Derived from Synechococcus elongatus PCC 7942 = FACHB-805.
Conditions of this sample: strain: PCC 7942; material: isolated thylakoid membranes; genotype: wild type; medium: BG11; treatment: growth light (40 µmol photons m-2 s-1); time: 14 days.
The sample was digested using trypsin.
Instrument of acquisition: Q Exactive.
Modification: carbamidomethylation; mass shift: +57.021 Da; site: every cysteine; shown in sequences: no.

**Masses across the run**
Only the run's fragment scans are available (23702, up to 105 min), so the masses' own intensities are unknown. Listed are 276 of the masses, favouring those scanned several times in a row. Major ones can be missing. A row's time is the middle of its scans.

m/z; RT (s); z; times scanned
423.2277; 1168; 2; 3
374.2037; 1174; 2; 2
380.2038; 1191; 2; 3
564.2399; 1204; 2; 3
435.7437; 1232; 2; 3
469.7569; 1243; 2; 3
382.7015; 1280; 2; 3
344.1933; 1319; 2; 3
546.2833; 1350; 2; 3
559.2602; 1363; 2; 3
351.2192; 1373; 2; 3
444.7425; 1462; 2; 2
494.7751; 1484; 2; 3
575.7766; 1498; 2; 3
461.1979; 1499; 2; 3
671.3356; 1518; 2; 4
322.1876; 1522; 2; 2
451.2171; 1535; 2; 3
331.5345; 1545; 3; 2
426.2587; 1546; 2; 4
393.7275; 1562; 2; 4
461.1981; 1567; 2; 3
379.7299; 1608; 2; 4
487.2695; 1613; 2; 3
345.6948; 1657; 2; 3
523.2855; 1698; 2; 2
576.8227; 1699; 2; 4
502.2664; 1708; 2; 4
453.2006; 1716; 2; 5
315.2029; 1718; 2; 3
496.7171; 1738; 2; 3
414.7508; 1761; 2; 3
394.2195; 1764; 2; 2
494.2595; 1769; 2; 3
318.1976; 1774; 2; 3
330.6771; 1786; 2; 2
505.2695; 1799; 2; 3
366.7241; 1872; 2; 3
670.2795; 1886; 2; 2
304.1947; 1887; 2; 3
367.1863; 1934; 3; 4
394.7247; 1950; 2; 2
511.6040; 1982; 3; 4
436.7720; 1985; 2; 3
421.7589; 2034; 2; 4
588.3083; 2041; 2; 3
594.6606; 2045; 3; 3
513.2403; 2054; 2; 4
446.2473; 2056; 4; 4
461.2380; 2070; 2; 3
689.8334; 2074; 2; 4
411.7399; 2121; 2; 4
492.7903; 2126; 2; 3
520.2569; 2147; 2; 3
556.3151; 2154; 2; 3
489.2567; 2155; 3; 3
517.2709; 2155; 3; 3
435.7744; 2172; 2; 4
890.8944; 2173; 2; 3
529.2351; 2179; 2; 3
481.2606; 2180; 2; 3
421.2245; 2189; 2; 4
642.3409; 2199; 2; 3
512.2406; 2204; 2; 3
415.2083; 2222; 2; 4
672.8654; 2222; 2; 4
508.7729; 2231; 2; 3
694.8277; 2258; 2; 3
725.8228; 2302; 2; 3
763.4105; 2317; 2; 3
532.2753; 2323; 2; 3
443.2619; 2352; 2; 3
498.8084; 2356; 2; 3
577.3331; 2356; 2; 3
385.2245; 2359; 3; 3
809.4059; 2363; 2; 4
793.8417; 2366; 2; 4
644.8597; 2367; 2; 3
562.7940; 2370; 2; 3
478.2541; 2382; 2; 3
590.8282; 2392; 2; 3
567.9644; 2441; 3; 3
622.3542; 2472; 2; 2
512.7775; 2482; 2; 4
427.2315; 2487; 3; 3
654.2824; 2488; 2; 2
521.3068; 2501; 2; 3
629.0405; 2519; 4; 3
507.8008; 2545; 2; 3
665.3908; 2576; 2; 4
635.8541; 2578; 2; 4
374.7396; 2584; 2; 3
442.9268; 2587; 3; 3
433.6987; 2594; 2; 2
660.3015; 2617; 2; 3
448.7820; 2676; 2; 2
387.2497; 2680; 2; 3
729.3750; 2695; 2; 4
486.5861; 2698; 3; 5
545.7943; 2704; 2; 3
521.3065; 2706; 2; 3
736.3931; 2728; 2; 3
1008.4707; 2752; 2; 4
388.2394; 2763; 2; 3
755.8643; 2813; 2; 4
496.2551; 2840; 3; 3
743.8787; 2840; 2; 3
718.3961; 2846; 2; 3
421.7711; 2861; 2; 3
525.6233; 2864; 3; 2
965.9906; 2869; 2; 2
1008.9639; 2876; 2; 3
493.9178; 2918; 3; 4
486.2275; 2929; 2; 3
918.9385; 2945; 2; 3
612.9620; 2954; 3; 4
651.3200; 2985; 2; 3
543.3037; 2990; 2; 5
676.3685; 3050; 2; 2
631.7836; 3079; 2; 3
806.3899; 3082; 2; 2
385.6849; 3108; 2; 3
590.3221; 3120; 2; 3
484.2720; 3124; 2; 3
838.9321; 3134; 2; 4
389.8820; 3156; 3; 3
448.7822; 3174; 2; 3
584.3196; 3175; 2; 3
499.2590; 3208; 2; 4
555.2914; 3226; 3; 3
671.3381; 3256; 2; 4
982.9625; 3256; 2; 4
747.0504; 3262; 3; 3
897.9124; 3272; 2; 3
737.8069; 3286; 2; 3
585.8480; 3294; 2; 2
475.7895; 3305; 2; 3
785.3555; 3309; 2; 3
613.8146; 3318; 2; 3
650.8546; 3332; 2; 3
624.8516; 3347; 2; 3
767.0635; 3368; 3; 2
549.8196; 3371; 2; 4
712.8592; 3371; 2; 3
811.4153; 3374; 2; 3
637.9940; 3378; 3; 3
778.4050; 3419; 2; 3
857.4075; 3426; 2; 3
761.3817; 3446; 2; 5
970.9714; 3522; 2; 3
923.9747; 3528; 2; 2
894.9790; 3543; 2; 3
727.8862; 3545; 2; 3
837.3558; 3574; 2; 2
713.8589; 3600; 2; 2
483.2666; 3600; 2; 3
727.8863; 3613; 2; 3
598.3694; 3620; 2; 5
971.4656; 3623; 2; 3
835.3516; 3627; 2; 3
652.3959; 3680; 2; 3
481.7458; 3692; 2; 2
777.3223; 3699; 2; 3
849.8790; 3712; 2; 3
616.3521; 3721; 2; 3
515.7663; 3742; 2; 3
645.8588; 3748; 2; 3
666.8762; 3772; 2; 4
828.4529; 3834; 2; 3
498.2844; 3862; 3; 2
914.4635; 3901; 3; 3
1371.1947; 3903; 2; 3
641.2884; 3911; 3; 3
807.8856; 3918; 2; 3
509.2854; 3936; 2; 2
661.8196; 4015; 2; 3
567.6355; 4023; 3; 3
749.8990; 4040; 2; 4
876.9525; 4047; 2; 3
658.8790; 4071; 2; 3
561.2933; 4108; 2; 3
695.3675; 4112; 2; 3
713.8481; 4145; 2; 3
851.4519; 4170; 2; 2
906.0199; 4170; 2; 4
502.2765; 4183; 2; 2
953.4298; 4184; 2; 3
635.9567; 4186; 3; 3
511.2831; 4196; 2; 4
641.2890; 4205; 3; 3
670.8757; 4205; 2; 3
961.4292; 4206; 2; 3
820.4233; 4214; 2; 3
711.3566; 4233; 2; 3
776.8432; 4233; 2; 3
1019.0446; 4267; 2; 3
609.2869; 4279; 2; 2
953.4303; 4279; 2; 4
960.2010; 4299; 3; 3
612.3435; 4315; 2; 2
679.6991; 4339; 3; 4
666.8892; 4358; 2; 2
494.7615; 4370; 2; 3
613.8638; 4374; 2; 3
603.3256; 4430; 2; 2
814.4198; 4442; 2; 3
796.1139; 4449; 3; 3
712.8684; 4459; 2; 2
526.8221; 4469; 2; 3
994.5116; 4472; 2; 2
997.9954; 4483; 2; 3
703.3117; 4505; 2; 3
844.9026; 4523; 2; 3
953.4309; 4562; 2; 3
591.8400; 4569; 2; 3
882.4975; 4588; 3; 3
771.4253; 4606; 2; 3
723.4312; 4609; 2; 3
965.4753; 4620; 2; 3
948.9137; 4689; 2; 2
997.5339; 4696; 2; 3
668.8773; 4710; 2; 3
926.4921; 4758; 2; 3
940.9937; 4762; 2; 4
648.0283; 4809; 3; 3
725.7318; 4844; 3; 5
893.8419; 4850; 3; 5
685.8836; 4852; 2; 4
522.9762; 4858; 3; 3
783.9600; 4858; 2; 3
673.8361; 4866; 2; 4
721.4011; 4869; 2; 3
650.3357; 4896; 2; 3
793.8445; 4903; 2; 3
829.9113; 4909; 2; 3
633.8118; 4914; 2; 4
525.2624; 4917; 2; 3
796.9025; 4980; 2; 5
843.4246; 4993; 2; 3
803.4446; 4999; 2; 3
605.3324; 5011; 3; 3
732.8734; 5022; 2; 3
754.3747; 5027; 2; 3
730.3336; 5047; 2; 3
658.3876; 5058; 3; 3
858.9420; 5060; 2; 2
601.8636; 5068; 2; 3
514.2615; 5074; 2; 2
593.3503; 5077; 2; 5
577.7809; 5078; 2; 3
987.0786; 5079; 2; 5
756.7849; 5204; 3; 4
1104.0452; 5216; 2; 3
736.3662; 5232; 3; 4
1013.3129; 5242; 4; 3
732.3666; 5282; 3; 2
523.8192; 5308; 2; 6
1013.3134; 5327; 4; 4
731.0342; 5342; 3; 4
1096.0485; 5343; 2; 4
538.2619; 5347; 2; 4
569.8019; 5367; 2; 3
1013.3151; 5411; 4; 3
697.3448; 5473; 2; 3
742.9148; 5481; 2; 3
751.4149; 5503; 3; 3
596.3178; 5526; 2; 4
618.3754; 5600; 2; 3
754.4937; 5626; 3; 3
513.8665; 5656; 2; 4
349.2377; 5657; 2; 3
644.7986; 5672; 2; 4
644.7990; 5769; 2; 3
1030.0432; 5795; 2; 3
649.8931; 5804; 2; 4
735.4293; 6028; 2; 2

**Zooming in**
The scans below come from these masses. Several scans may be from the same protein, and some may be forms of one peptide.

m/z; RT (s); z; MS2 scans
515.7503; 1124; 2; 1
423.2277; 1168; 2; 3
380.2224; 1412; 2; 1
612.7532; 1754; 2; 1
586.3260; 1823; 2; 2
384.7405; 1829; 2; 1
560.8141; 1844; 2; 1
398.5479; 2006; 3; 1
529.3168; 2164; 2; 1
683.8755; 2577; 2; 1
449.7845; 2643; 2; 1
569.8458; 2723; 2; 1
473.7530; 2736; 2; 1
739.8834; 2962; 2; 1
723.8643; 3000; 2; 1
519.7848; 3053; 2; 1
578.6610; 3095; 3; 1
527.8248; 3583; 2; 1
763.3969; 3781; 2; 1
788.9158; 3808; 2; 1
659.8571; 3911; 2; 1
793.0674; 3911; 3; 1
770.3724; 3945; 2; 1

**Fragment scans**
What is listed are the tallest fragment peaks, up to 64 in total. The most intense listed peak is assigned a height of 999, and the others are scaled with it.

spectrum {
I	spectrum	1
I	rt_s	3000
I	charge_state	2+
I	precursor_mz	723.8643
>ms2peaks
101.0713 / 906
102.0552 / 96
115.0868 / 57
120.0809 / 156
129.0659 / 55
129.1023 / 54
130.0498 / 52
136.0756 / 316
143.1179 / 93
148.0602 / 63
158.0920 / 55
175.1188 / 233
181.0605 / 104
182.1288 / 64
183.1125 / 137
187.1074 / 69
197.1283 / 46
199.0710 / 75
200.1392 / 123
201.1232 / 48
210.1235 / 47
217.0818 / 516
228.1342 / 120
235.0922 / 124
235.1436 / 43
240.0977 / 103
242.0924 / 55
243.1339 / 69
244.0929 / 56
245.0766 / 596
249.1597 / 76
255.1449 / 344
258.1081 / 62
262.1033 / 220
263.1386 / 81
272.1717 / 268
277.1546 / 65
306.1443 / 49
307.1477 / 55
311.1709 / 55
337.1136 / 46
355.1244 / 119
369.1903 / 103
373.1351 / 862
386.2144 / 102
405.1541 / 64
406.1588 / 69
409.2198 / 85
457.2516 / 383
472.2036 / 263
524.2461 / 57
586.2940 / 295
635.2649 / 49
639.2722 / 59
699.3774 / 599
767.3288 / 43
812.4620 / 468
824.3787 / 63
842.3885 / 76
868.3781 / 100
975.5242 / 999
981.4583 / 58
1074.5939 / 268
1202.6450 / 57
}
ID: DEQVYILEANPR
Confidence in the match: firm
Protein: Carbamoyl phosphate synthase large chain (carB, Q31QC6)
Annotated peaks:
m/z 101.0713: Q immonium
m/z 102.0552: E immonium
m/z 136.0756: Y immonium
m/z 158.0920: y1-NH3+
m/z 175.1188: y1+
m/z 200.1392: QV-CO internal
m/z 217.0818: a2+
m/z 228.1342: QV internal
m/z 235.1436: VY-CO internal
m/z 240.0977: EQ-H2O internal
m/z 243.1339: LE internal
m/z 245.0766: b2+
m/z 249.1597: YI-CO internal
m/z 255.1449: y2-NH3+
m/z 258.1081: EQ internal
m/z 263.1386: VY internal
m/z 272.1717: y2+
m/z 277.1546: YI internal
m/z 355.1244: b3-H2O+
m/z 369.1903: y3-NH3+
m/z 373.1351: b3+
m/z 386.2144: y3+
m/z 457.2516: y4+
m/z 472.2036: b4+
m/z 586.2940: y5+
m/z 635.2649: b5+
m/z 699.3774: y6+
m/z 812.4620: y7+
m/z 975.5242: y8+
m/z 1074.5939: y9+
m/z 1202.6450: y10+

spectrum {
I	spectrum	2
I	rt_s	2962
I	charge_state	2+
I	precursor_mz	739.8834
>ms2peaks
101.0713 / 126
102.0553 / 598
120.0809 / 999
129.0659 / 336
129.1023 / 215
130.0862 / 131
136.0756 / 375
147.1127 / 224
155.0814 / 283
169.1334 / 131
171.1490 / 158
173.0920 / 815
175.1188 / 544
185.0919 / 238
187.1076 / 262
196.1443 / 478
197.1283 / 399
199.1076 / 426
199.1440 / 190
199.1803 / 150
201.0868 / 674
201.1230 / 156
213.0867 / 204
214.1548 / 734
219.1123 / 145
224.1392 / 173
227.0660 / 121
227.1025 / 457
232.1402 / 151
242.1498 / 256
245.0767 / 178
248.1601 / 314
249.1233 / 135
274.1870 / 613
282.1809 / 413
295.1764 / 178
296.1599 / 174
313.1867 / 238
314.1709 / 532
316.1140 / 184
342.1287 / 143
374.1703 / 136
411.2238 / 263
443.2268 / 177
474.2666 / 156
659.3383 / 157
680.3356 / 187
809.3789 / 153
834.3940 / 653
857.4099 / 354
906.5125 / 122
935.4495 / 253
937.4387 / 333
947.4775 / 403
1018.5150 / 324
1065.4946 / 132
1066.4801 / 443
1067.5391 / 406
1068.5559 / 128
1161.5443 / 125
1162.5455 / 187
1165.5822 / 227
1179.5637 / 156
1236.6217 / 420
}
ID: QIAFALGSSEEAVR via the M+1 peak
Confidence in the match: good
Protein: Carbamoyl phosphate synthase large chain (carB, Q31QC6)
Annotated peaks:
m/z 101.0713: a1+
m/z 102.0553: E immonium
m/z 120.0809: F immonium
m/z 175.1188: y1+
m/z 214.1548: a2+
m/z 224.1392: b2-H2O+
m/z 242.1498: b2+
m/z 274.1870: y2+
m/z 295.1764: b3-H2O+
m/z 296.1599: b3-NH3+
m/z 313.1867: b3+
m/z 443.2268: b4-NH3+
m/z 474.2666: y4+
m/z 834.3940: y8+
m/z 947.4775: y9+
m/z 1018.5150: y10+
m/z 1165.5822: y11+
m/z 1236.6217: y12+

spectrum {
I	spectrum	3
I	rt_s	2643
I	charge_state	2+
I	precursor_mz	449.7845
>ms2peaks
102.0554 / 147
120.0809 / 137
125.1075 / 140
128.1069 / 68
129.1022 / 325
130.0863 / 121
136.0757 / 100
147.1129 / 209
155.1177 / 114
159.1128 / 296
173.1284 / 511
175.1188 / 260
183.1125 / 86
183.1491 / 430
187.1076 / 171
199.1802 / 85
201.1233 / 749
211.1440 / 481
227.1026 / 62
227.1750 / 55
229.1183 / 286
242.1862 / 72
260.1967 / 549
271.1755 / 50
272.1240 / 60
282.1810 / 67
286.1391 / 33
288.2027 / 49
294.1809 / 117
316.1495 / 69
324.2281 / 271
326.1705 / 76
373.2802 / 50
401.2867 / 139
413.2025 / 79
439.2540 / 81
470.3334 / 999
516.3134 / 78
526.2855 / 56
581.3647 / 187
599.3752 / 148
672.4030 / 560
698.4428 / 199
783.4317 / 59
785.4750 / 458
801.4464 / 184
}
ID: LSVEPILK
Confidence in the match: firm
Protein: Carbamoyl phosphate synthase large chain (carB, Q31QC6)
Annotated peaks:
m/z 102.0554: E immonium
m/z 129.1022: y1-H2O+
m/z 130.0863: y1-NH3+
m/z 147.1129: y1+
m/z 159.1128: SV-CO internal
m/z 173.1284: a2+
m/z 183.1125: b2-H2O+
m/z 183.1491: PI-CO internal
m/z 187.1076: SV internal
m/z 199.1802: IL-CO internal
m/z 201.1233: b2+
m/z 211.1440: PI internal
m/z 227.1026: EP internal
m/z 227.1750: IL internal
m/z 229.1183: VE internal
m/z 242.1862: y2-H2O+
m/z 260.1967: y2+
m/z 282.1810: b3-H2O+
m/z 316.1495: SVE internal
m/z 324.2281: PIL internal
m/z 326.1705: VEP internal
m/z 373.2802: y3+
m/z 413.2025: SVEP internal
m/z 439.2540: VEPI internal
m/z 470.3334: y4+
m/z 526.2855: b5+
m/z 581.3647: y5-H2O+
m/z 599.3752: y5+
m/z 698.4428: y6+
m/z 785.4750: y7+

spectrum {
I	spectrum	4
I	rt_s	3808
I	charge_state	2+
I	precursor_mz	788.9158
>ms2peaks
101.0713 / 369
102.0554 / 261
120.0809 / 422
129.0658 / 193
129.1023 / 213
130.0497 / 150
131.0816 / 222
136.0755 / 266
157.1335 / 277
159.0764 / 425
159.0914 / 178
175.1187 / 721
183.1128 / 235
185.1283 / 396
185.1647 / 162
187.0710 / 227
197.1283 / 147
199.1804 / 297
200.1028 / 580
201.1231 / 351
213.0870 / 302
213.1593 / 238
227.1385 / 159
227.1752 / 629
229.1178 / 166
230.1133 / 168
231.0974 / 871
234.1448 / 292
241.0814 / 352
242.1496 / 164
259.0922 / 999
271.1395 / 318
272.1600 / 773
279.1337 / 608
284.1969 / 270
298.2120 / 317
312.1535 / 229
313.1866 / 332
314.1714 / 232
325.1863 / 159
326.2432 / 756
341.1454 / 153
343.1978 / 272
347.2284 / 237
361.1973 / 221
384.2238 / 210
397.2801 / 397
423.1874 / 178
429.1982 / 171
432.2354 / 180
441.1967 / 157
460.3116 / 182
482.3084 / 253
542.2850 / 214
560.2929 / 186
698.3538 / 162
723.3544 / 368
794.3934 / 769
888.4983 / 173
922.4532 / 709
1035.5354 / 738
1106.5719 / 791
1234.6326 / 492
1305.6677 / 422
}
ID: SAIAQALQAYQAWR
Confidence in the match: firm
Protein: Dethiobiotin synthase (Synpcc7942_2112, Q31LC7)
Annotated peaks:
m/z 101.0713: Q immonium
m/z 131.0816: a2+
m/z 136.0755: Y immonium
m/z 159.0764: b2+
m/z 159.0914: W immonium
m/z 175.1187: y1+
m/z 271.1395: AQA internal
m/z 272.1600: b3+
m/z 313.1866: IAQ internal
m/z 325.1863: b4-H2O+
m/z 343.1978: b4+
m/z 361.1973: y2+
m/z 384.2238: AIAQ internal
m/z 432.2354: y3+
m/z 542.2850: y4-H2O+
m/z 560.2929: y4+
m/z 723.3544: y5+
m/z 794.3934: y6+
m/z 922.4532: y7+
m/z 1035.5354: y8+
m/z 1106.5719: y9+
m/z 1234.6326: y10+
m/z 1305.6677: y11+

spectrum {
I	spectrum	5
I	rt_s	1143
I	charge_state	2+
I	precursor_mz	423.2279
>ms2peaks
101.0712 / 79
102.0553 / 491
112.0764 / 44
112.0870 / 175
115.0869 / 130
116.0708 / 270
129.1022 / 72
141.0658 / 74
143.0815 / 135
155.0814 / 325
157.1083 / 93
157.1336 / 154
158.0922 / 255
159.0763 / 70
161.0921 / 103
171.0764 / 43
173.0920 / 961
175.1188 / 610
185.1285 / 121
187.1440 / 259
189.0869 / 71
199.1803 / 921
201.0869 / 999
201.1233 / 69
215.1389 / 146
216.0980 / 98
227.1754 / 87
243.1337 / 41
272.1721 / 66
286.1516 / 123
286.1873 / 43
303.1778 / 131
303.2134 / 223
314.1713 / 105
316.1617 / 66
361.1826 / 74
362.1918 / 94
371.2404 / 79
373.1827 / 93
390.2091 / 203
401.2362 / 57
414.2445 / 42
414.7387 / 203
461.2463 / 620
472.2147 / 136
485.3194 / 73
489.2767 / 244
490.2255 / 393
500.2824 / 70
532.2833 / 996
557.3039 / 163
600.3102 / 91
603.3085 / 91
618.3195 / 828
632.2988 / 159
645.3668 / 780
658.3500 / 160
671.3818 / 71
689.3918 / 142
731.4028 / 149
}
ID: AELAASQR
Confidence in the match: firm
Protein: Carbamoyl phosphate synthase large chain (carB, Q31QC6)
Annotated peaks:
m/z 101.0712: Q immonium
m/z 102.0553: E immonium
m/z 112.0870: R-NH3 immonium
m/z 115.0869: AA-CO internal
m/z 141.0658: AS-H2O internal
m/z 143.0815: AA internal
m/z 157.1083: y1-H2O+
m/z 157.1336: LA-CO internal
m/z 158.0922: y1-NH3+
m/z 159.0763: AS internal
m/z 173.0920: a2+
m/z 175.1188: y1+
m/z 185.1285: LA internal
m/z 201.0869: b2+
m/z 215.1389: EL-CO internal
m/z 216.0980: SQ internal
m/z 243.1337: EL internal
m/z 286.1516: y2-NH3+
m/z 303.1778: y2+
m/z 314.1713: b3+
m/z 373.1827: y3-NH3+
m/z 390.2091: y3+
m/z 461.2463: y4+
m/z 532.2833: y5+
m/z 645.3668: y6+

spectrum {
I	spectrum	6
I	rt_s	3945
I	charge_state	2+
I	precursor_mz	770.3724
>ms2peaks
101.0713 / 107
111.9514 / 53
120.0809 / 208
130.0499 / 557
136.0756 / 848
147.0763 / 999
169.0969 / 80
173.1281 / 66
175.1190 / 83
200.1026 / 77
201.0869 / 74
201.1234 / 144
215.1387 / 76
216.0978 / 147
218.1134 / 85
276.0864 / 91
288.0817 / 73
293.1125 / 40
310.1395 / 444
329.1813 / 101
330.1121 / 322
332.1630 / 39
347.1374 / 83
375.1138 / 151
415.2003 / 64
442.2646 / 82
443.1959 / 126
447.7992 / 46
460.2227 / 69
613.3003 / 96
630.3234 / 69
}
ID: QAM(+15.99)LLGLSDGDIYQ
Confidence in the match: good
Protein: Carbamoyl phosphate synthase large chain (carB, Q31QC6)
Annotated peaks:
m/z 101.0713: a1+
m/z 130.0499: y1-NH3+
m/z 136.0756: Y immonium
m/z 147.0763: y1+
m/z 173.1281: LS-CO internal
m/z 200.1026: b2+
m/z 201.1234: LS internal
m/z 288.0817: DGD internal
m/z 293.1125: y2-NH3+
m/z 310.1395: y2+
m/z 330.1121: b3-NH3+
m/z 332.1630: AM(+15.99)L internal
m/z 347.1374: b3+
m/z 375.1138: SDGD internal
m/z 443.1959: b4-NH3+
m/z 460.2227: b4+
m/z 613.3003: b6-NH3+
m/z 630.3234: b6+

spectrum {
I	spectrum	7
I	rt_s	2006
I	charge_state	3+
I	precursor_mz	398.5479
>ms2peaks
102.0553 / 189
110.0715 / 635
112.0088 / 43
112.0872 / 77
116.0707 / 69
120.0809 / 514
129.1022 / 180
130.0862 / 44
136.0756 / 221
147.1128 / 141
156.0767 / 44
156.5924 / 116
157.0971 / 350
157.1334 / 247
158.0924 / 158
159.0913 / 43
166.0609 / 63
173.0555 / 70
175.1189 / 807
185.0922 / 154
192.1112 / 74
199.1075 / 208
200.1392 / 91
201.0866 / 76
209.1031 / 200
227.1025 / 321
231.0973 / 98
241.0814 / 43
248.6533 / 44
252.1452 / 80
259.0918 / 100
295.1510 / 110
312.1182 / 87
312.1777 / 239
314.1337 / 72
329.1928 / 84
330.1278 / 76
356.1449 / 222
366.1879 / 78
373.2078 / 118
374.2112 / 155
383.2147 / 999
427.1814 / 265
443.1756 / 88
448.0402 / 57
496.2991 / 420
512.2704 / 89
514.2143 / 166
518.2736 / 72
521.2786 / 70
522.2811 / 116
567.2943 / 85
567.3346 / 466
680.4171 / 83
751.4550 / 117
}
ID: SPEEALAIAHR
Confidence in the match: firm
Protein: Carbamoyl phosphate synthase large chain (carB, Q31QC6)
Annotated peaks:
m/z 102.0553: E immonium
m/z 110.0715: H immonium
m/z 112.0872: R-NH3 immonium
m/z 156.5924: y2++
m/z 157.0971: a2+
m/z 158.0924: y1-NH3+
m/z 175.1189: y1+
m/z 185.0922: b2+
m/z 192.1112: y3++
m/z 199.1075: PE-CO internal
m/z 201.0866: EA internal
m/z 209.1031: AH internal
m/z 227.1025: PE internal
m/z 231.0973: EE-CO internal
m/z 241.0814: EE-H2O internal
m/z 248.6533: y4++
m/z 259.0918: EE internal
m/z 295.1510: y2-NH3+
m/z 312.1182: EEA-H2O internal
m/z 312.1777: y2+
m/z 314.1337: b3+
m/z 330.1278: EEA internal
m/z 356.1449: PEE internal
m/z 366.1879: y3-NH3+
m/z 383.2147: y3+
m/z 427.1814: PEEA internal
m/z 443.1756: b4+
m/z 496.2991: y4+
m/z 514.2143: b5+
m/z 567.3346: y5+
m/z 680.4171: y6+
m/z 751.4550: y7+

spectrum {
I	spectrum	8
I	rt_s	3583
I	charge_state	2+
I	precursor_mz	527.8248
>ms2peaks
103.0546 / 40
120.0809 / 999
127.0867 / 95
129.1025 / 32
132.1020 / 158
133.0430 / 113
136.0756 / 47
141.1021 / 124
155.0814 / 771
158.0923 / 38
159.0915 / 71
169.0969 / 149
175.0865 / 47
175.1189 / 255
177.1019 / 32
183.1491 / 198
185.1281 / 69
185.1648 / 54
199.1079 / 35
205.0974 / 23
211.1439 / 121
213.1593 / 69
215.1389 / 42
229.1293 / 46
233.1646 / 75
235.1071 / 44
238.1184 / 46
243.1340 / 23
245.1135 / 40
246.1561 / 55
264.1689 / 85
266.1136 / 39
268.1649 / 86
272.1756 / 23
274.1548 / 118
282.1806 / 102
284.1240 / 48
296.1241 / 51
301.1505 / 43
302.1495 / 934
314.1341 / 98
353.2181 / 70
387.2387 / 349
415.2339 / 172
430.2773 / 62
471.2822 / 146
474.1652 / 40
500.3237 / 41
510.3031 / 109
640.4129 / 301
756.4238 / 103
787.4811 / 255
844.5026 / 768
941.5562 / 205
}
ID: LPGFLPAIAR
Confidence in the match: firm
Protein: Dethiobiotin synthase (Synpcc7942_2112, Q31LC7)
Annotated peaks:
m/z 120.0809: F immonium
m/z 127.0867: PG-CO internal
m/z 141.1021: PA-CO internal
m/z 155.0814: PG internal
m/z 158.0923: y1-NH3+
m/z 169.0969: PA internal
m/z 175.1189: y1+
m/z 177.1019: GF-CO internal
m/z 183.1491: a2+
m/z 185.1281: AI internal
m/z 205.0974: GF internal
m/z 211.1439: b2+
m/z 229.1293: y2-NH3+
m/z 246.1561: y2+
m/z 264.1689: y5++
m/z 268.1649: b3+
m/z 282.1806: LPA internal
m/z 302.1495: PGF internal
m/z 353.2181: PAIA internal
m/z 387.2387: a4+
m/z 415.2339: b4+
m/z 430.2773: y4+
m/z 471.2822: y9++
m/z 510.3031: b5-H2O+
m/z 640.4129: y6+
m/z 787.4811: y7+
m/z 844.5026: y8+
m/z 941.5562: y9+

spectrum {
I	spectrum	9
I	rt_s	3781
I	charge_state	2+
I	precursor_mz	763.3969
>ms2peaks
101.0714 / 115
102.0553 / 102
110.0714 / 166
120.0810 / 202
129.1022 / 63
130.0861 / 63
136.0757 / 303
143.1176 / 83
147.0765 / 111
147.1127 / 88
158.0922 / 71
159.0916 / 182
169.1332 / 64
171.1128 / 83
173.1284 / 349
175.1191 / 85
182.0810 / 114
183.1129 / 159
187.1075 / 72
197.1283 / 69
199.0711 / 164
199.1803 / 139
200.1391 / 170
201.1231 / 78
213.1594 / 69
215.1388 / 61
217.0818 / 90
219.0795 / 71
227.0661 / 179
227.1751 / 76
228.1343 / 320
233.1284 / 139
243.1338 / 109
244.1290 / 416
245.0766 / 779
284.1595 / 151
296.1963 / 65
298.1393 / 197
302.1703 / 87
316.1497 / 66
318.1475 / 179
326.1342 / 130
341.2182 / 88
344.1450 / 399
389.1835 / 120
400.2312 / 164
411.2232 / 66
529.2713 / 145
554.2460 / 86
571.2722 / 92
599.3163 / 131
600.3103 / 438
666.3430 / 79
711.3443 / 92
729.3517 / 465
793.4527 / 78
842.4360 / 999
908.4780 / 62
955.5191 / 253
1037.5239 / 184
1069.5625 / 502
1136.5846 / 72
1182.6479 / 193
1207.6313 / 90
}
ID: EDVLNILEAERPQ
Confidence in the match: firm
Protein: Carbamoyl phosphate synthase large chain (carB, Q31QC6)
Annotated peaks:
m/z 101.0714: Q immonium
m/z 102.0553: a1+
m/z 147.0765: y1+
m/z 199.1803: IL-CO internal
m/z 200.1391: LN-CO internal
m/z 213.1594: VL internal
m/z 215.1388: LE-CO internal
m/z 217.0818: a2+
m/z 227.0661: b2-H2O+
m/z 227.1751: IL internal
m/z 228.1343: LN internal
m/z 243.1338: LE internal
m/z 244.1290: y2+
m/z 245.0766: b2+
m/z 316.1497: a3+
m/z 326.1342: b3-H2O+
m/z 341.2182: LNI internal
m/z 344.1450: b3+
m/z 400.2312: y3+
m/z 529.2713: y4+
m/z 554.2460: b5-NH3+
m/z 571.2722: b5+
m/z 600.3103: y5+
m/z 666.3430: b6-H2O+
m/z 711.3443: y6-H2O+
m/z 729.3517: y6+
m/z 842.4360: y7+
m/z 908.4780: b8-H2O+
m/z 955.5191: y8+
m/z 1069.5625: y9+
m/z 1182.6479: y10+

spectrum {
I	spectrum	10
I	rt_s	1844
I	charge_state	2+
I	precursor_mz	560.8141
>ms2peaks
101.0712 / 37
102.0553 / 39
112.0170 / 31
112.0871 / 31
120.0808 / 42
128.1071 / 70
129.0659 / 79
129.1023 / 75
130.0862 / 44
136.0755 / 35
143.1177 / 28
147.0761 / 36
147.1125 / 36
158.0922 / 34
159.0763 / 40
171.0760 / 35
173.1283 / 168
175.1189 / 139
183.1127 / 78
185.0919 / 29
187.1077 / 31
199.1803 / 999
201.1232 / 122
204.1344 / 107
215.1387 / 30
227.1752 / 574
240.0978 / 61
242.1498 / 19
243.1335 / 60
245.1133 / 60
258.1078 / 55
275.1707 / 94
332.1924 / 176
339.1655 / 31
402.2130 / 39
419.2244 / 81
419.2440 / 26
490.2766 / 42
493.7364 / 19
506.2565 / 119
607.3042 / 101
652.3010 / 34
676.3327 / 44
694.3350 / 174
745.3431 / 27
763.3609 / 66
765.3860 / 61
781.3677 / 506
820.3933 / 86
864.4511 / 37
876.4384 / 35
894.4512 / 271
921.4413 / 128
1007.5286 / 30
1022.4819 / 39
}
ID: LLISSTSSGAGK
Confidence in the match: firm
Protein: Dethiobiotin synthase (Synpcc7942_2112, Q31LC7)
Annotated peaks:
m/z 101.0712: GA-CO internal
m/z 129.0659: GA internal
m/z 129.1023: y1-H2O+
m/z 130.0862: y1-NH3+
m/z 147.1125: y1+
m/z 173.1283: IS-CO internal
m/z 183.1127: IS-H2O internal
m/z 187.1077: y2-NH3+
m/z 199.1803: a2+
m/z 201.1232: IS internal
m/z 204.1344: y2+
m/z 227.1752: b2+
m/z 275.1707: y3+
m/z 332.1924: y4+
m/z 419.2244: y5+
m/z 506.2565: y6+
m/z 607.3042: y7+
m/z 694.3350: y8+
m/z 763.3609: y9-H2O+
m/z 781.3677: y9+
m/z 876.4384: y10-H2O+
m/z 894.4512: y10+
m/z 1007.5286: y11+

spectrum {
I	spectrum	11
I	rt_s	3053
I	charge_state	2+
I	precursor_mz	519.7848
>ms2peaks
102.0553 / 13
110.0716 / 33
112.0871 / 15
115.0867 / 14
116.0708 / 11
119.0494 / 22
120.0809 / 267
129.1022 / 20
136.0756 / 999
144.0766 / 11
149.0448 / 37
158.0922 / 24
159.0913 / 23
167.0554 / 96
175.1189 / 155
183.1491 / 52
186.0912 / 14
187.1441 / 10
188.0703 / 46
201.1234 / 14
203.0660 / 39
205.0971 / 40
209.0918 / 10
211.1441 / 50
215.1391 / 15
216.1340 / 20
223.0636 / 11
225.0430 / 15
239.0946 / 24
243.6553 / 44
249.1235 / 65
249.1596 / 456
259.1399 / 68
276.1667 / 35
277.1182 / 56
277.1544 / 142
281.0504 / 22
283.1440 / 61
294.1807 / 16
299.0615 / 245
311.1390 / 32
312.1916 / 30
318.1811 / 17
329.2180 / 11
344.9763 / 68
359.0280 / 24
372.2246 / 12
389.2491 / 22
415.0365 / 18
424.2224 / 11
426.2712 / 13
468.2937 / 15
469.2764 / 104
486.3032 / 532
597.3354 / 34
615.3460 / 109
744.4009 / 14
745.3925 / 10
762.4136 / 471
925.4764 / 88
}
ID: LYFEPLTR
Confidence in the match: firm
Protein: Carbamoyl phosphate synthase large chain (carB, Q31QC6)
Annotated peaks:
m/z 102.0553: E immonium
m/z 112.0871: R-NH3 immonium
m/z 120.0809: F immonium
m/z 136.0756: Y immonium
m/z 158.0922: y1-NH3+
m/z 175.1189: y1+
m/z 183.1491: PL-CO internal
m/z 187.1441: LT-CO internal
m/z 211.1441: PL internal
m/z 215.1391: LT internal
m/z 243.6553: y4++
m/z 249.1235: FE-CO internal
m/z 249.1596: a2+
m/z 276.1667: y2+
m/z 277.1182: FE internal
m/z 277.1544: b2+
m/z 283.1440: YF-CO internal
m/z 294.1807: PLT-H2O internal
m/z 311.1390: YF internal
m/z 312.1916: PLT internal
m/z 372.2246: y3-NH3+
m/z 389.2491: y3+
m/z 424.2224: b3+
m/z 468.2937: y4-H2O+
m/z 469.2764: y4-NH3+
m/z 486.3032: y4+
m/z 597.3354: y5-H2O+
m/z 615.3460: y5+
m/z 744.4009: y6-H2O+
m/z 745.3925: b6-H2O+
m/z 762.4136: y6+
m/z 925.4764: y7+

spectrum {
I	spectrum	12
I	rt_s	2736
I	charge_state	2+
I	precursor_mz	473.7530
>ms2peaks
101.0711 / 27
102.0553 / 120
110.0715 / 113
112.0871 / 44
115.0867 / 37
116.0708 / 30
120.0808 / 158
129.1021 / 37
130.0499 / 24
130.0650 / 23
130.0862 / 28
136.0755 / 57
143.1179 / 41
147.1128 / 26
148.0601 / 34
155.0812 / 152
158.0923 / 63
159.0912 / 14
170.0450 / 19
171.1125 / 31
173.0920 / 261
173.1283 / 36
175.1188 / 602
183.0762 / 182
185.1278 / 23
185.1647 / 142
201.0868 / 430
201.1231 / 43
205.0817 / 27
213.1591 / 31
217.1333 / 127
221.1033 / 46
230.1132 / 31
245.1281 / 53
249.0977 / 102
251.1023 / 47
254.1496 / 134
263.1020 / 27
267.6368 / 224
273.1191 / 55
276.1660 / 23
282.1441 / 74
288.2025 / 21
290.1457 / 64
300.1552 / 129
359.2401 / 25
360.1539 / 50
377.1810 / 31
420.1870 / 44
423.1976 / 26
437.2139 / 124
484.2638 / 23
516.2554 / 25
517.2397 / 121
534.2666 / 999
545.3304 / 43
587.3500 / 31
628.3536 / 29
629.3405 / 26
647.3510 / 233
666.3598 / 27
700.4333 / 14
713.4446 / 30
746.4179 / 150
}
ID: EAVLPFDR
Confidence in the match: firm
Protein: Carbamoyl phosphate synthase large chain (carB, Q31QC6)
Annotated peaks:
m/z 102.0553: a1+
m/z 112.0871: R-NH3 immonium
m/z 120.0808: F immonium
m/z 143.1179: AV-CO internal
m/z 158.0923: y1-NH3+
m/z 171.1125: AV internal
m/z 173.0920: a2+
m/z 175.1188: y1+
m/z 183.0762: b2-H2O+
m/z 185.1647: VL-CO internal
m/z 201.0868: b2+
m/z 213.1591: VL internal
m/z 217.1333: PF-CO internal
m/z 245.1281: PF internal
m/z 263.1020: FD internal
m/z 267.6368: y4++
m/z 273.1191: y2-NH3+
m/z 282.1441: b3-H2O+
m/z 290.1457: y2+
m/z 300.1552: b3+
m/z 360.1539: PFD internal
m/z 420.1870: y3-NH3+
m/z 437.2139: y3+
m/z 516.2554: y4-H2O+
m/z 517.2397: y4-NH3+
m/z 534.2666: y4+
m/z 629.3405: y5-H2O+
m/z 647.3510: y5+
m/z 746.4179: y6+

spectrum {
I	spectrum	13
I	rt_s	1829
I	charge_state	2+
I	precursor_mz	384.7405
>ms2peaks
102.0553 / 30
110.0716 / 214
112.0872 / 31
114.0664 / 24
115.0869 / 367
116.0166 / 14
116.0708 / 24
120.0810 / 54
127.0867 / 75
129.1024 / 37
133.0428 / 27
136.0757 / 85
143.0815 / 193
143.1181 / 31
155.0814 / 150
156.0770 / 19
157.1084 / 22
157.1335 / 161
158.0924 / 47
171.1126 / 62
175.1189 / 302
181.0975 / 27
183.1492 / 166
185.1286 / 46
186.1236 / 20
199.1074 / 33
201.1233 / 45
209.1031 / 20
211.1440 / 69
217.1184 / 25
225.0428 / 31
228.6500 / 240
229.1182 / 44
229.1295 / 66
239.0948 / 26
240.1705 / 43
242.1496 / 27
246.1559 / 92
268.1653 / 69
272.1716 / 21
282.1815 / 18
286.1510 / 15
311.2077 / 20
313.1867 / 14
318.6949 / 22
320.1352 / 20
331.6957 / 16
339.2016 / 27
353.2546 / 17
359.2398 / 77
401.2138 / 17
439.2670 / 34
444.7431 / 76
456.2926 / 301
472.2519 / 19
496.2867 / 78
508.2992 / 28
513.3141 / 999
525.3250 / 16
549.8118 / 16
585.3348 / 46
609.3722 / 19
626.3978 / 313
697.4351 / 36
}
ID: AAIGPIAR
Confidence in the match: firm
Protein: Carbamoyl phosphate synthase large chain (carB, Q31QC6)
Annotated peaks:
m/z 112.0872: R-NH3 immonium
m/z 115.0869: a2+
m/z 127.0867: GP-CO internal
m/z 143.0815: b2+
m/z 143.1181: IG-CO internal
m/z 155.0814: GP internal
m/z 157.1084: y1-H2O+
m/z 157.1335: AI-CO internal
m/z 158.0924: y1-NH3+
m/z 171.1126: IG internal
m/z 175.1189: y1+
m/z 183.1492: PI-CO internal
m/z 185.1286: AI internal
m/z 211.1440: PI internal
m/z 228.6500: y4++
m/z 229.1295: y2-NH3+
m/z 242.1496: AIG internal
m/z 246.1559: y2+
m/z 268.1653: IGP internal
m/z 282.1815: PIA internal
m/z 313.1867: b4+
m/z 339.2016: AIGP internal
m/z 359.2398: y3+
m/z 439.2670: y4-NH3+
m/z 456.2926: y4+
m/z 496.2867: y5-NH3+
m/z 513.3141: y5+
m/z 609.3722: y6-NH3+
m/z 626.3978: y6+
m/z 697.4351: y7+

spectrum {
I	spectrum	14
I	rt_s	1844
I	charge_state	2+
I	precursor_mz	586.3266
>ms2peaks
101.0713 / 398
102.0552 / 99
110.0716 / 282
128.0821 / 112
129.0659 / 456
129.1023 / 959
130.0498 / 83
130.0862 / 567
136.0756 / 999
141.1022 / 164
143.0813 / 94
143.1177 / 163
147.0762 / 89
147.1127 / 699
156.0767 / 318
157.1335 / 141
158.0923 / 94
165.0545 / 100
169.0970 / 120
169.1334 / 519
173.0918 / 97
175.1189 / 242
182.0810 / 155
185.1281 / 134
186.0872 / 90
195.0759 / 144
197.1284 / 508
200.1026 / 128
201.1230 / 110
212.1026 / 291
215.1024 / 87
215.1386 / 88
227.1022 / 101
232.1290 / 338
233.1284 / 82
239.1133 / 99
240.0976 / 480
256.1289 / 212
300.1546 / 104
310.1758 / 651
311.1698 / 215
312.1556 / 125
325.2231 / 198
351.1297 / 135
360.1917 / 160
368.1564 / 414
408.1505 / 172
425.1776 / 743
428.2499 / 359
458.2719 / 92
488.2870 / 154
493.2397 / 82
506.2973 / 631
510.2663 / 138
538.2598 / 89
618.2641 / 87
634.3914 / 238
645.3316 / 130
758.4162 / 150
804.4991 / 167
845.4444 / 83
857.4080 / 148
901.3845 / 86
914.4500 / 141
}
ID: (-17.03)-QQQGIKPVYK
Confidence in the match: firm
Protein: Carbamoyl phosphate synthase large chain (carB, Q31QC6)
Annotated peaks:
m/z 101.0713: Q immonium
m/z 129.1023: y1-H2O+
m/z 130.0862: y1-NH3+
m/z 136.0756: Y immonium
m/z 147.1127: y1+
m/z 158.0923: QG-CO internal
m/z 169.1334: PV-CO internal
m/z 186.0872: QG internal
m/z 197.1284: PV internal
m/z 212.1026: a2+
m/z 240.0976: b2+
m/z 310.1758: y2+
m/z 325.2231: KPV internal
m/z 351.1297: b3-NH3+
m/z 360.1917: PVY internal
m/z 368.1564: b3+
m/z 408.1505: b4-NH3+
m/z 425.1776: b4+
m/z 458.2719: y8-NH3++
m/z 488.2870: y4-H2O+
m/z 506.2973: y4+
m/z 510.2663: a5+
m/z 538.2598: b5+
m/z 634.3914: y5+
m/z 804.4991: y7+
m/z 845.4444: b8-NH3+

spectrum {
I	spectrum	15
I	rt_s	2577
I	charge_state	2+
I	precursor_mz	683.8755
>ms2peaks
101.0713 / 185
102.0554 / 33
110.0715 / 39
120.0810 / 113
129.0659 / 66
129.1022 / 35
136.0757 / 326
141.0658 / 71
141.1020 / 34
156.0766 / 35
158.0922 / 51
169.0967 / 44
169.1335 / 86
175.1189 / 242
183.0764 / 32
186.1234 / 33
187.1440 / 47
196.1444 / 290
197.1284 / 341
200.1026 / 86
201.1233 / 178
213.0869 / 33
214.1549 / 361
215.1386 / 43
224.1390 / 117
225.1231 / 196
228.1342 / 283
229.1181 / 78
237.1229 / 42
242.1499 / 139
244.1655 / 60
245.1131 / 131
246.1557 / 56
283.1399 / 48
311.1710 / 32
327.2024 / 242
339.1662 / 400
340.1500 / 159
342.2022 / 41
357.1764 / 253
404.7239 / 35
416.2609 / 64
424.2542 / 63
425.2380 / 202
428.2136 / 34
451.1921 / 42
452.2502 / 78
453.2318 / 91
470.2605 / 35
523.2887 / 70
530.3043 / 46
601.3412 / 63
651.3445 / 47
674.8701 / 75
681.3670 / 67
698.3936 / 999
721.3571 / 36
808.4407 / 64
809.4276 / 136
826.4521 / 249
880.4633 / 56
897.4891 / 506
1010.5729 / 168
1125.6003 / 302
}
ID: QLDIAQPANGLAR
Confidence in the match: firm
Protein: Carbamoyl phosphate synthase large chain (carB, Q31QC6)
Annotated peaks:
m/z 101.0713: a1+
m/z 141.1020: PA-CO internal
m/z 158.0922: y1-NH3+
m/z 169.0967: PA internal
m/z 175.1189: y1+
m/z 200.1026: AQ internal
m/z 201.1233: LD-CO internal
m/z 214.1549: a2+
m/z 224.1390: b2-H2O+
m/z 225.1231: b2-NH3+
m/z 229.1181: LD internal
m/z 242.1499: b2+
m/z 246.1557: y2+
m/z 283.1399: PAN internal
m/z 339.1662: b3-H2O+
m/z 340.1500: b3-NH3+
m/z 342.2022: LDI internal
m/z 357.1764: b3+
m/z 416.2609: y4+
m/z 428.2136: DIAQ internal
m/z 452.2502: b4-H2O+
m/z 453.2318: b4-NH3+
m/z 470.2605: b4+
m/z 523.2887: b5-H2O+
m/z 530.3043: y5+
m/z 601.3412: y6+
m/z 651.3445: b6-H2O+
m/z 674.8701: p-H2O++
m/z 681.3670: y7-NH3+
m/z 698.3936: y7+
m/z 809.4276: y8-NH3+
m/z 826.4521: y8+
m/z 880.4633: y9-NH3+
m/z 897.4891: y9+
m/z 1010.5729: y10+
m/z 1125.6003: y11+

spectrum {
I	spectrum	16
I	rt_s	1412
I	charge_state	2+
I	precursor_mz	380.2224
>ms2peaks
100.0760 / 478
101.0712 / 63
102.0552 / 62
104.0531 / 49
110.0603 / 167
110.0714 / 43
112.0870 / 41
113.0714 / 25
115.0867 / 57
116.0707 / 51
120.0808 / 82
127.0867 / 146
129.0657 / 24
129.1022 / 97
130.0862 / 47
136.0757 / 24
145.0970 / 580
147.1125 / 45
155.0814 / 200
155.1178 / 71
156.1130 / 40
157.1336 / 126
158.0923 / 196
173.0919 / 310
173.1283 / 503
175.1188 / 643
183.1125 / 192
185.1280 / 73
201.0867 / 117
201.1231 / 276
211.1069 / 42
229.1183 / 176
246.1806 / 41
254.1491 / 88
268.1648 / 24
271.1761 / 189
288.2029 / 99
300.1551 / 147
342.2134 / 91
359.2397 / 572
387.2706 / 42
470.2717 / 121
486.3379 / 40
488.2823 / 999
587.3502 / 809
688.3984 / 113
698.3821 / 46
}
ID: ATVEAIR
Confidence in the match: firm
Protein: Carbamoyl phosphate synthase large chain (carB, Q31QC6)
Annotated peaks:
m/z 102.0552: E immonium
m/z 112.0870: R-NH3 immonium
m/z 145.0970: a2+
m/z 155.0814: b2-H2O+
m/z 157.1336: AI-CO internal
m/z 158.0923: y1-NH3+
m/z 173.0919: b2+
m/z 173.1283: TV-CO internal
m/z 175.1188: y1+
m/z 183.1125: TV-H2O internal
m/z 185.1280: AI internal
m/z 201.0867: EA internal
m/z 201.1231: TV internal
m/z 211.1069: VE-H2O internal
m/z 229.1183: VE internal
m/z 254.1491: b3-H2O+
m/z 271.1761: y2-NH3+
m/z 288.2029: y2+
m/z 300.1551: VEA internal
m/z 342.2134: y3-NH3+
m/z 359.2397: y3+
m/z 470.2717: y4-H2O+
m/z 488.2823: y4+
m/z 587.3502: y5+
m/z 688.3984: y6+

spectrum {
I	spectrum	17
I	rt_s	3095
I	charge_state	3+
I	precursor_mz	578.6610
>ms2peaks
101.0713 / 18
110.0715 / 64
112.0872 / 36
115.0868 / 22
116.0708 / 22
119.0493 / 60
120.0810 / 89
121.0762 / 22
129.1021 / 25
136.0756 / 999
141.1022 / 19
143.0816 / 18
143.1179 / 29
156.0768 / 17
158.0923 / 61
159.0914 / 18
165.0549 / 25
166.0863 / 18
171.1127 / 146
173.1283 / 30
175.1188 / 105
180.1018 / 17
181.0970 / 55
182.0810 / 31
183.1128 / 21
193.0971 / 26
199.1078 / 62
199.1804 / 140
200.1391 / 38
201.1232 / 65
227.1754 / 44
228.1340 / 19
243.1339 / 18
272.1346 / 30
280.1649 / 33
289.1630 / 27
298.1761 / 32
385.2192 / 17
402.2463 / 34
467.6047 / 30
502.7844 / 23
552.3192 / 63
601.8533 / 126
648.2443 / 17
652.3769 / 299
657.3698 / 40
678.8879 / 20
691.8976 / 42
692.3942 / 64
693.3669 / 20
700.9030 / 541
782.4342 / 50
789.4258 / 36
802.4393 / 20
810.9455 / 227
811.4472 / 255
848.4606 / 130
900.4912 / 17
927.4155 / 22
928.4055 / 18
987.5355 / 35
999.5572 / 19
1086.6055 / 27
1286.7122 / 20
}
ID: IGYPTVVRPSYVLGGR
Confidence in the match: firm
Protein: Carbamoyl phosphate synthase large chain (carB, Q31QC6)
Annotated peaks:
m/z 112.0872: R-NH3 immonium
m/z 136.0756: Y immonium
m/z 143.1179: a2+
m/z 158.0923: y1-NH3+
m/z 171.1127: b2+
m/z 173.1283: TV-CO internal
m/z 175.1188: y1+
m/z 181.0970: PT-H2O internal
m/z 183.1128: TV-H2O internal
m/z 199.1078: PT internal
m/z 201.1232: TV internal
m/z 228.1340: LGG internal
m/z 272.1346: y3-NH3+
m/z 280.1649: PTV-H2O internal
m/z 289.1630: y3+
m/z 298.1761: PTV internal
m/z 385.2192: y4-NH3+
m/z 402.2463: y4+
m/z 467.6047: y13+++
m/z 502.7844: y9++
m/z 552.3192: y10++
m/z 601.8533: y11++
m/z 652.3769: y12++
m/z 691.8976: y13-H2O++
m/z 692.3942: y13-NH3++
m/z 700.9030: y13++
m/z 782.4342: y14++
m/z 802.4393: y15-NH3++
m/z 810.9455: y15++
m/z 811.4472: y15++ isotope
m/z 848.4606: y8+
m/z 987.5355: y9-NH3+
m/z 1086.6055: y10-NH3+
m/z 1286.7122: y12-NH3+

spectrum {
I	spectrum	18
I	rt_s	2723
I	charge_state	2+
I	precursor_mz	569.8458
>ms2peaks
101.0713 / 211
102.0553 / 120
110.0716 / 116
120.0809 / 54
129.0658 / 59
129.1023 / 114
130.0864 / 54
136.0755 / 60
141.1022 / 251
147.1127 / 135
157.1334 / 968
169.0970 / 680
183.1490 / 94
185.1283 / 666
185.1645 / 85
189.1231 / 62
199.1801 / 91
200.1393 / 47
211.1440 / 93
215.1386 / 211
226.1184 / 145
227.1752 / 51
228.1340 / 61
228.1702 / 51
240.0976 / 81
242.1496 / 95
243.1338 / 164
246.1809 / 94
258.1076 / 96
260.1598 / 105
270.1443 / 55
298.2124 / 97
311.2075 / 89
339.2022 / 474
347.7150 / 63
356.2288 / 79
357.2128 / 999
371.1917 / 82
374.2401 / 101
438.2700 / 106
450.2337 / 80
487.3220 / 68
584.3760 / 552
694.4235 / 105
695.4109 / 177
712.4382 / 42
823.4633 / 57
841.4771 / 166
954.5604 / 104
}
ID: ALLEQPLQVK
Confidence in the match: firm
Protein: Carbamoyl phosphate synthase large chain (carB, Q31QC6)
Annotated peaks:
m/z 101.0713: Q immonium
m/z 102.0553: E immonium
m/z 129.1023: y1-H2O+
m/z 130.0864: y1-NH3+
m/z 147.1127: y1+
m/z 157.1334: a2+
m/z 183.1490: PL-CO internal
m/z 185.1283: b2+
m/z 199.1801: LL-CO internal
m/z 200.1393: QV-CO internal
m/z 211.1440: PL internal
m/z 215.1386: LE-CO internal
m/z 226.1184: QP internal
m/z 227.1752: LL internal
m/z 228.1340: QV internal
m/z 228.1702: y2-H2O+
m/z 240.0976: EQ-H2O internal
m/z 242.1496: LQ internal
m/z 243.1338: LE internal
m/z 246.1809: y2+
m/z 258.1076: EQ internal
m/z 298.2124: b3+
m/z 339.2022: QPL internal
m/z 356.2288: y3-H2O+
m/z 357.2128: y3-NH3+
m/z 371.1917: LEQ internal
m/z 374.2401: y3+
m/z 438.2700: PLQV internal
m/z 487.3220: y4+
m/z 584.3760: y5+
m/z 695.4109: y6-NH3+
m/z 712.4382: y6+
m/z 823.4633: y7-H2O+
m/z 841.4771: y7+
m/z 954.5604: y8+

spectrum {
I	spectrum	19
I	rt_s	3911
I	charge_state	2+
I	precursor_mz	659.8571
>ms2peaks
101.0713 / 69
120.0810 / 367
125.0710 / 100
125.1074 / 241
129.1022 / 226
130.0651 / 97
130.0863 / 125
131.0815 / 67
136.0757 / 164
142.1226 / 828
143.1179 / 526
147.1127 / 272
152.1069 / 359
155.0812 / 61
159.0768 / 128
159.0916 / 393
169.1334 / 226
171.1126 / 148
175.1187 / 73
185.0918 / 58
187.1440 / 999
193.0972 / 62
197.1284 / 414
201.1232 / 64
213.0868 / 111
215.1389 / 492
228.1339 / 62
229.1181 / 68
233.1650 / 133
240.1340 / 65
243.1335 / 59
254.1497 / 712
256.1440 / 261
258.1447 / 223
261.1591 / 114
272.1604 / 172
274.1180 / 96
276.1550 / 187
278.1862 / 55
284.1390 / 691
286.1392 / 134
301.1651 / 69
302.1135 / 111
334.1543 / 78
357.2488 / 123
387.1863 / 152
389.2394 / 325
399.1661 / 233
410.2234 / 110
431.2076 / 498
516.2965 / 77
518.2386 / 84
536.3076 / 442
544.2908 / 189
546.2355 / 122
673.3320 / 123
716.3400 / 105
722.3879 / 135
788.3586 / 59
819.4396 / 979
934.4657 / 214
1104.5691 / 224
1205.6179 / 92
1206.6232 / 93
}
ID: LTGIDPWFLEK
Confidence in the match: firm
Protein: Carbamoyl phosphate synthase large chain (carB, Q31QC6)
Annotated peaks:
m/z 120.0810: F immonium
m/z 129.1022: y1-H2O+
m/z 130.0863: y1-NH3+
m/z 131.0815: TG-CO internal
m/z 143.1179: GI-CO internal
m/z 147.1127: y1+
m/z 159.0768: TG internal
m/z 159.0916: W immonium
m/z 171.1126: GI internal
m/z 185.0918: DP-CO internal
m/z 187.1440: a2+
m/z 197.1284: b2-H2O+
m/z 201.1232: ID-CO internal
m/z 213.0868: DP internal
m/z 215.1389: b2+
m/z 229.1181: ID internal
m/z 233.1650: FL-CO internal
m/z 243.1335: LE internal
m/z 254.1497: b3-H2O+
m/z 256.1440: PW-CO internal
m/z 258.1447: y2-H2O+
m/z 261.1591: FL internal
m/z 272.1604: b3+
m/z 276.1550: y2+
m/z 284.1390: PW internal
m/z 286.1392: GID internal
m/z 334.1543: WF internal
m/z 387.1863: TGID internal
m/z 389.2394: y3+
m/z 399.1661: DPW internal
m/z 410.2234: y6++
m/z 431.2076: PWF internal
m/z 536.3076: y4+
m/z 544.2908: PWFL internal
m/z 546.2355: DPWF internal
m/z 673.3320: PWFLE internal
m/z 722.3879: y5+
m/z 819.4396: y6+
m/z 934.4657: y7+
m/z 1104.5691: y9+
m/z 1205.6179: y10+
m/z 1206.6232: y10+ isotope

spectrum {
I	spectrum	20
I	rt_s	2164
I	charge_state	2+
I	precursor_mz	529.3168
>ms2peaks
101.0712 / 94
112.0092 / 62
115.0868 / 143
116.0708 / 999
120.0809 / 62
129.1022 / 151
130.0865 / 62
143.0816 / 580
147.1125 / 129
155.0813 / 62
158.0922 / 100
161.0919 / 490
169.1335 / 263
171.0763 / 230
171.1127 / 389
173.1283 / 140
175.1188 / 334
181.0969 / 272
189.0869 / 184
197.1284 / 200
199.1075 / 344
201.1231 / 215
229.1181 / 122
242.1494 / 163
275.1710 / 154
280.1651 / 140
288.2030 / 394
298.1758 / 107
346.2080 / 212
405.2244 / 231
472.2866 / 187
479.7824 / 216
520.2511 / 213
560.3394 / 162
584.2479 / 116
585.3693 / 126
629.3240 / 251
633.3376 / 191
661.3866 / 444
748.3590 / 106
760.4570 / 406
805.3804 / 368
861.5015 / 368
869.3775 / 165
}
ID: VPTVTTIAGAK
Confidence in the match: firm
Protein: Carbamoyl phosphate synthase large chain (carB, Q31QC6)
Annotated peaks:
m/z 129.1022: y1-H2O+
m/z 130.0865: y1-NH3+
m/z 147.1125: y1+
m/z 169.1335: a2+
m/z 197.1284: b2+
m/z 201.1231: y2-NH3+
m/z 242.1494: IAG internal
m/z 275.1710: y3+
m/z 280.1651: b3-H2O+
m/z 298.1758: b3+
m/z 346.2080: y4+
m/z 479.7824: y10++
m/z 560.3394: y6+
m/z 661.3866: y7+
m/z 760.4570: y8+
m/z 861.5015: y9+

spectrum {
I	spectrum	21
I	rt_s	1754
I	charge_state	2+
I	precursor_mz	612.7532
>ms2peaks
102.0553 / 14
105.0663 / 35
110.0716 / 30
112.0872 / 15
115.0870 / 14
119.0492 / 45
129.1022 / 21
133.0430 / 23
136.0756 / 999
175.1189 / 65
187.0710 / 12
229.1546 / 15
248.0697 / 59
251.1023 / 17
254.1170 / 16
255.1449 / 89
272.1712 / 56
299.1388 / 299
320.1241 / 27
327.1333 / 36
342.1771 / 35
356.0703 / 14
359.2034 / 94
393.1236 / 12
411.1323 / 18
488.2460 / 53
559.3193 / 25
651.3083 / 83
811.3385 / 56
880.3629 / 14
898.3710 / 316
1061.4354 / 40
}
ID: YYSCYESPR
Confidence in the match: firm
Protein: Carbamoyl phosphate synthase large chain (carB, Q31QC6)
Annotated peaks:
m/z 102.0553: E immonium
m/z 112.0872: R-NH3 immonium
m/z 133.0430: C(cam) immonium
m/z 136.0756: Y immonium
m/z 175.1189: y1+
m/z 248.0697: SC internal
m/z 251.1023: YS internal
m/z 255.1449: y2-NH3+
m/z 272.1712: y2+
m/z 299.1388: a2+
m/z 327.1333: b2+
m/z 342.1771: y3-NH3+
m/z 359.2034: y3+
m/z 393.1236: YSC-H2O internal
m/z 411.1323: YSC internal
m/z 488.2460: y4+
m/z 651.3083: y5+
m/z 811.3385: y6+
m/z 880.3629: y7-H2O+
m/z 898.3710: y7+
m/z 1061.4354: y8+

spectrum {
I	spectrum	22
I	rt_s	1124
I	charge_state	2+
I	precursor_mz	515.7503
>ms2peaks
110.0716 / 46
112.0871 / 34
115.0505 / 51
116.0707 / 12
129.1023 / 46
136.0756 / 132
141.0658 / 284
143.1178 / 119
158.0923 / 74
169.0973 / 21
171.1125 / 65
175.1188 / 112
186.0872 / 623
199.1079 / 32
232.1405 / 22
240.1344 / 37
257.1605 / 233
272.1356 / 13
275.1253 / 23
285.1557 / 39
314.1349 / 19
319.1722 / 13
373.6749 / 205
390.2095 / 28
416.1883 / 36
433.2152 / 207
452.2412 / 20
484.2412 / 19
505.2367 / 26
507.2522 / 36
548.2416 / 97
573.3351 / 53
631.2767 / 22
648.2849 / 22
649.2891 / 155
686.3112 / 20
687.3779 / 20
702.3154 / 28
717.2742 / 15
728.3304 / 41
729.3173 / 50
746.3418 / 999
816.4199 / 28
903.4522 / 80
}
ID: no reliable match

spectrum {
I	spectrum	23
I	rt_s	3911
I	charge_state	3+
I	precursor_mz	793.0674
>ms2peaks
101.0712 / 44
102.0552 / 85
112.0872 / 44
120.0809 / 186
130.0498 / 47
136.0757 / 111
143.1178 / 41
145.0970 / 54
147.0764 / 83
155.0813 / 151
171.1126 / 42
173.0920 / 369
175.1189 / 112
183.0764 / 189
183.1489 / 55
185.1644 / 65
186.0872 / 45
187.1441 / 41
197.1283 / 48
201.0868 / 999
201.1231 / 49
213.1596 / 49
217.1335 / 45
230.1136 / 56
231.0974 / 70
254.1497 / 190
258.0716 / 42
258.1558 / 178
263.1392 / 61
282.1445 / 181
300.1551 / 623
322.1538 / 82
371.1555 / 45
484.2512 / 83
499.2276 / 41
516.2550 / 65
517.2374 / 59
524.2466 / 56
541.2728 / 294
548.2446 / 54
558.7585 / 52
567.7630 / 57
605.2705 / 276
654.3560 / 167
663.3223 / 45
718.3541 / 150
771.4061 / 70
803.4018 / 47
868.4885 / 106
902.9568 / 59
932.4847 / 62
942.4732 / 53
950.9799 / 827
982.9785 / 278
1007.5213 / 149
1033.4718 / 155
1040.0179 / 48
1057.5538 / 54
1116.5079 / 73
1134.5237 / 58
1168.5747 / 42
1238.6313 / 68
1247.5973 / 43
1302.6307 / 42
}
Relative to scan 12, this peptide measures about 1430.69 Da heavier. Shared peaks include that scan's b2+, b3+ and y1+. Shifted by that mass, divided by the ion's charge: scan 12's y4++ to 982.9785 (y17++ here).
ID: EAVLPFDRFPGTDTLLGPEM(+15.99)R
Confidence in the match: firm
Protein: Carbamoyl phosphate synthase large chain (carB, Q31QC6)
Annotated peaks:
m/z 102.0552: a1+
m/z 112.0872: R-NH3 immonium
m/z 120.0809: F immonium
m/z 143.1178: AV-CO internal
m/z 155.0813: PG internal
m/z 171.1126: AV internal
m/z 173.0920: a2+
m/z 175.1189: y1+
m/z 183.0764: b2-H2O+
m/z 185.1644: VL-CO internal
m/z 201.0868: b2+
m/z 213.1596: VL internal
m/z 258.1558: y2-CH4SO+
m/z 282.1445: b3-H2O+
m/z 300.1551: b3+
m/z 322.1538: y2+
m/z 371.1555: PGTD internal
m/z 484.2512: y4-CH4SO+
m/z 516.2550: PFDR internal
m/z 541.2728: y5-CH4SO+
m/z 548.2446: y4+
m/z 605.2705: y5+
m/z 654.3560: y6-CH4SO+
m/z 663.3223: PFDRF internal
m/z 718.3541: y6+
m/z 771.4061: y14-CH4SO++
m/z 803.4018: y14++
m/z 868.4885: y8-CH4SO+
m/z 932.4847: y8+
m/z 950.9799: y17-CH4SO++
m/z 982.9785: y17++
m/z 1057.5538: b9-H2O+
m/z 1238.6313: y12-CH4SO+
m/z 1302.6307: y12+

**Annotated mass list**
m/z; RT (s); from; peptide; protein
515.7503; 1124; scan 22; unassigned; -
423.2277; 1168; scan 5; AELAASQR; carB
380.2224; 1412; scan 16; ATVEAIR; carB
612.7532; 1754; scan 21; YYSCYESPR; carB
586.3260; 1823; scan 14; (-17.03)-QQQGIKPVYK; carB
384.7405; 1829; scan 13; AAIGPIAR; carB
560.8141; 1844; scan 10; LLISSTSSGAGK; Dethiobiotin synthase (Q31LC7)
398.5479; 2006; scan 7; SPEEALAIAHR; carB
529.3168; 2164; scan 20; VPTVTTIAGAK; carB
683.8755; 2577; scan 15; QLDIAQPANGLAR; carB
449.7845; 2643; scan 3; LSVEPILK; carB
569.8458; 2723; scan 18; ALLEQPLQVK; carB
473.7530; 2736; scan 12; EAVLPFDR; carB
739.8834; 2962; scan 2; QIAFALGSSEEAVR via the M+1 peak; carB
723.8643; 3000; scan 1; DEQVYILEANPR; carB
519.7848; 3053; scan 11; LYFEPLTR; carB
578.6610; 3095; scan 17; IGYPTVVRPSYVLGGR; carB
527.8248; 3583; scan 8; LPGFLPAIAR; Dethiobiotin synthase (Q31LC7)
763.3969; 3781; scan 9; EDVLNILEAERPQ; carB
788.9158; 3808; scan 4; SAIAQALQAYQAWR; Dethiobiotin synthase (Q31LC7)
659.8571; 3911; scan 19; LTGIDPWFLEK; carB
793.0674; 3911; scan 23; EAVLPFDRFPGTDTLLGPEM(+15.99)R; carB
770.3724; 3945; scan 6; QAM(+15.99)LLGLSDGDIYQ; carB

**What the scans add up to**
- Scans 1, 2, 3, 5, 6, 7, 9, 11, 12, 13, 14, 15, 16, 17, 18, 19, 20, 21 and 23: 19 peptides of Carbamoyl phosphate synthase large chain (carB, Q31QC6). These scans cover residues 440-464, 500-513, 517-526, 542-550, 629-649, 706-745, 857-868, 915-935, 954-961, 978-985, 1009-1016 and 1061-1088 of its 1097 residues.
- Scans 4, 8 and 10: 3 peptides of Dethiobiotin synthase (Synpcc7942_2112, Q31LC7). These scans cover residues 3-28 and 170-179 of its 180 residues.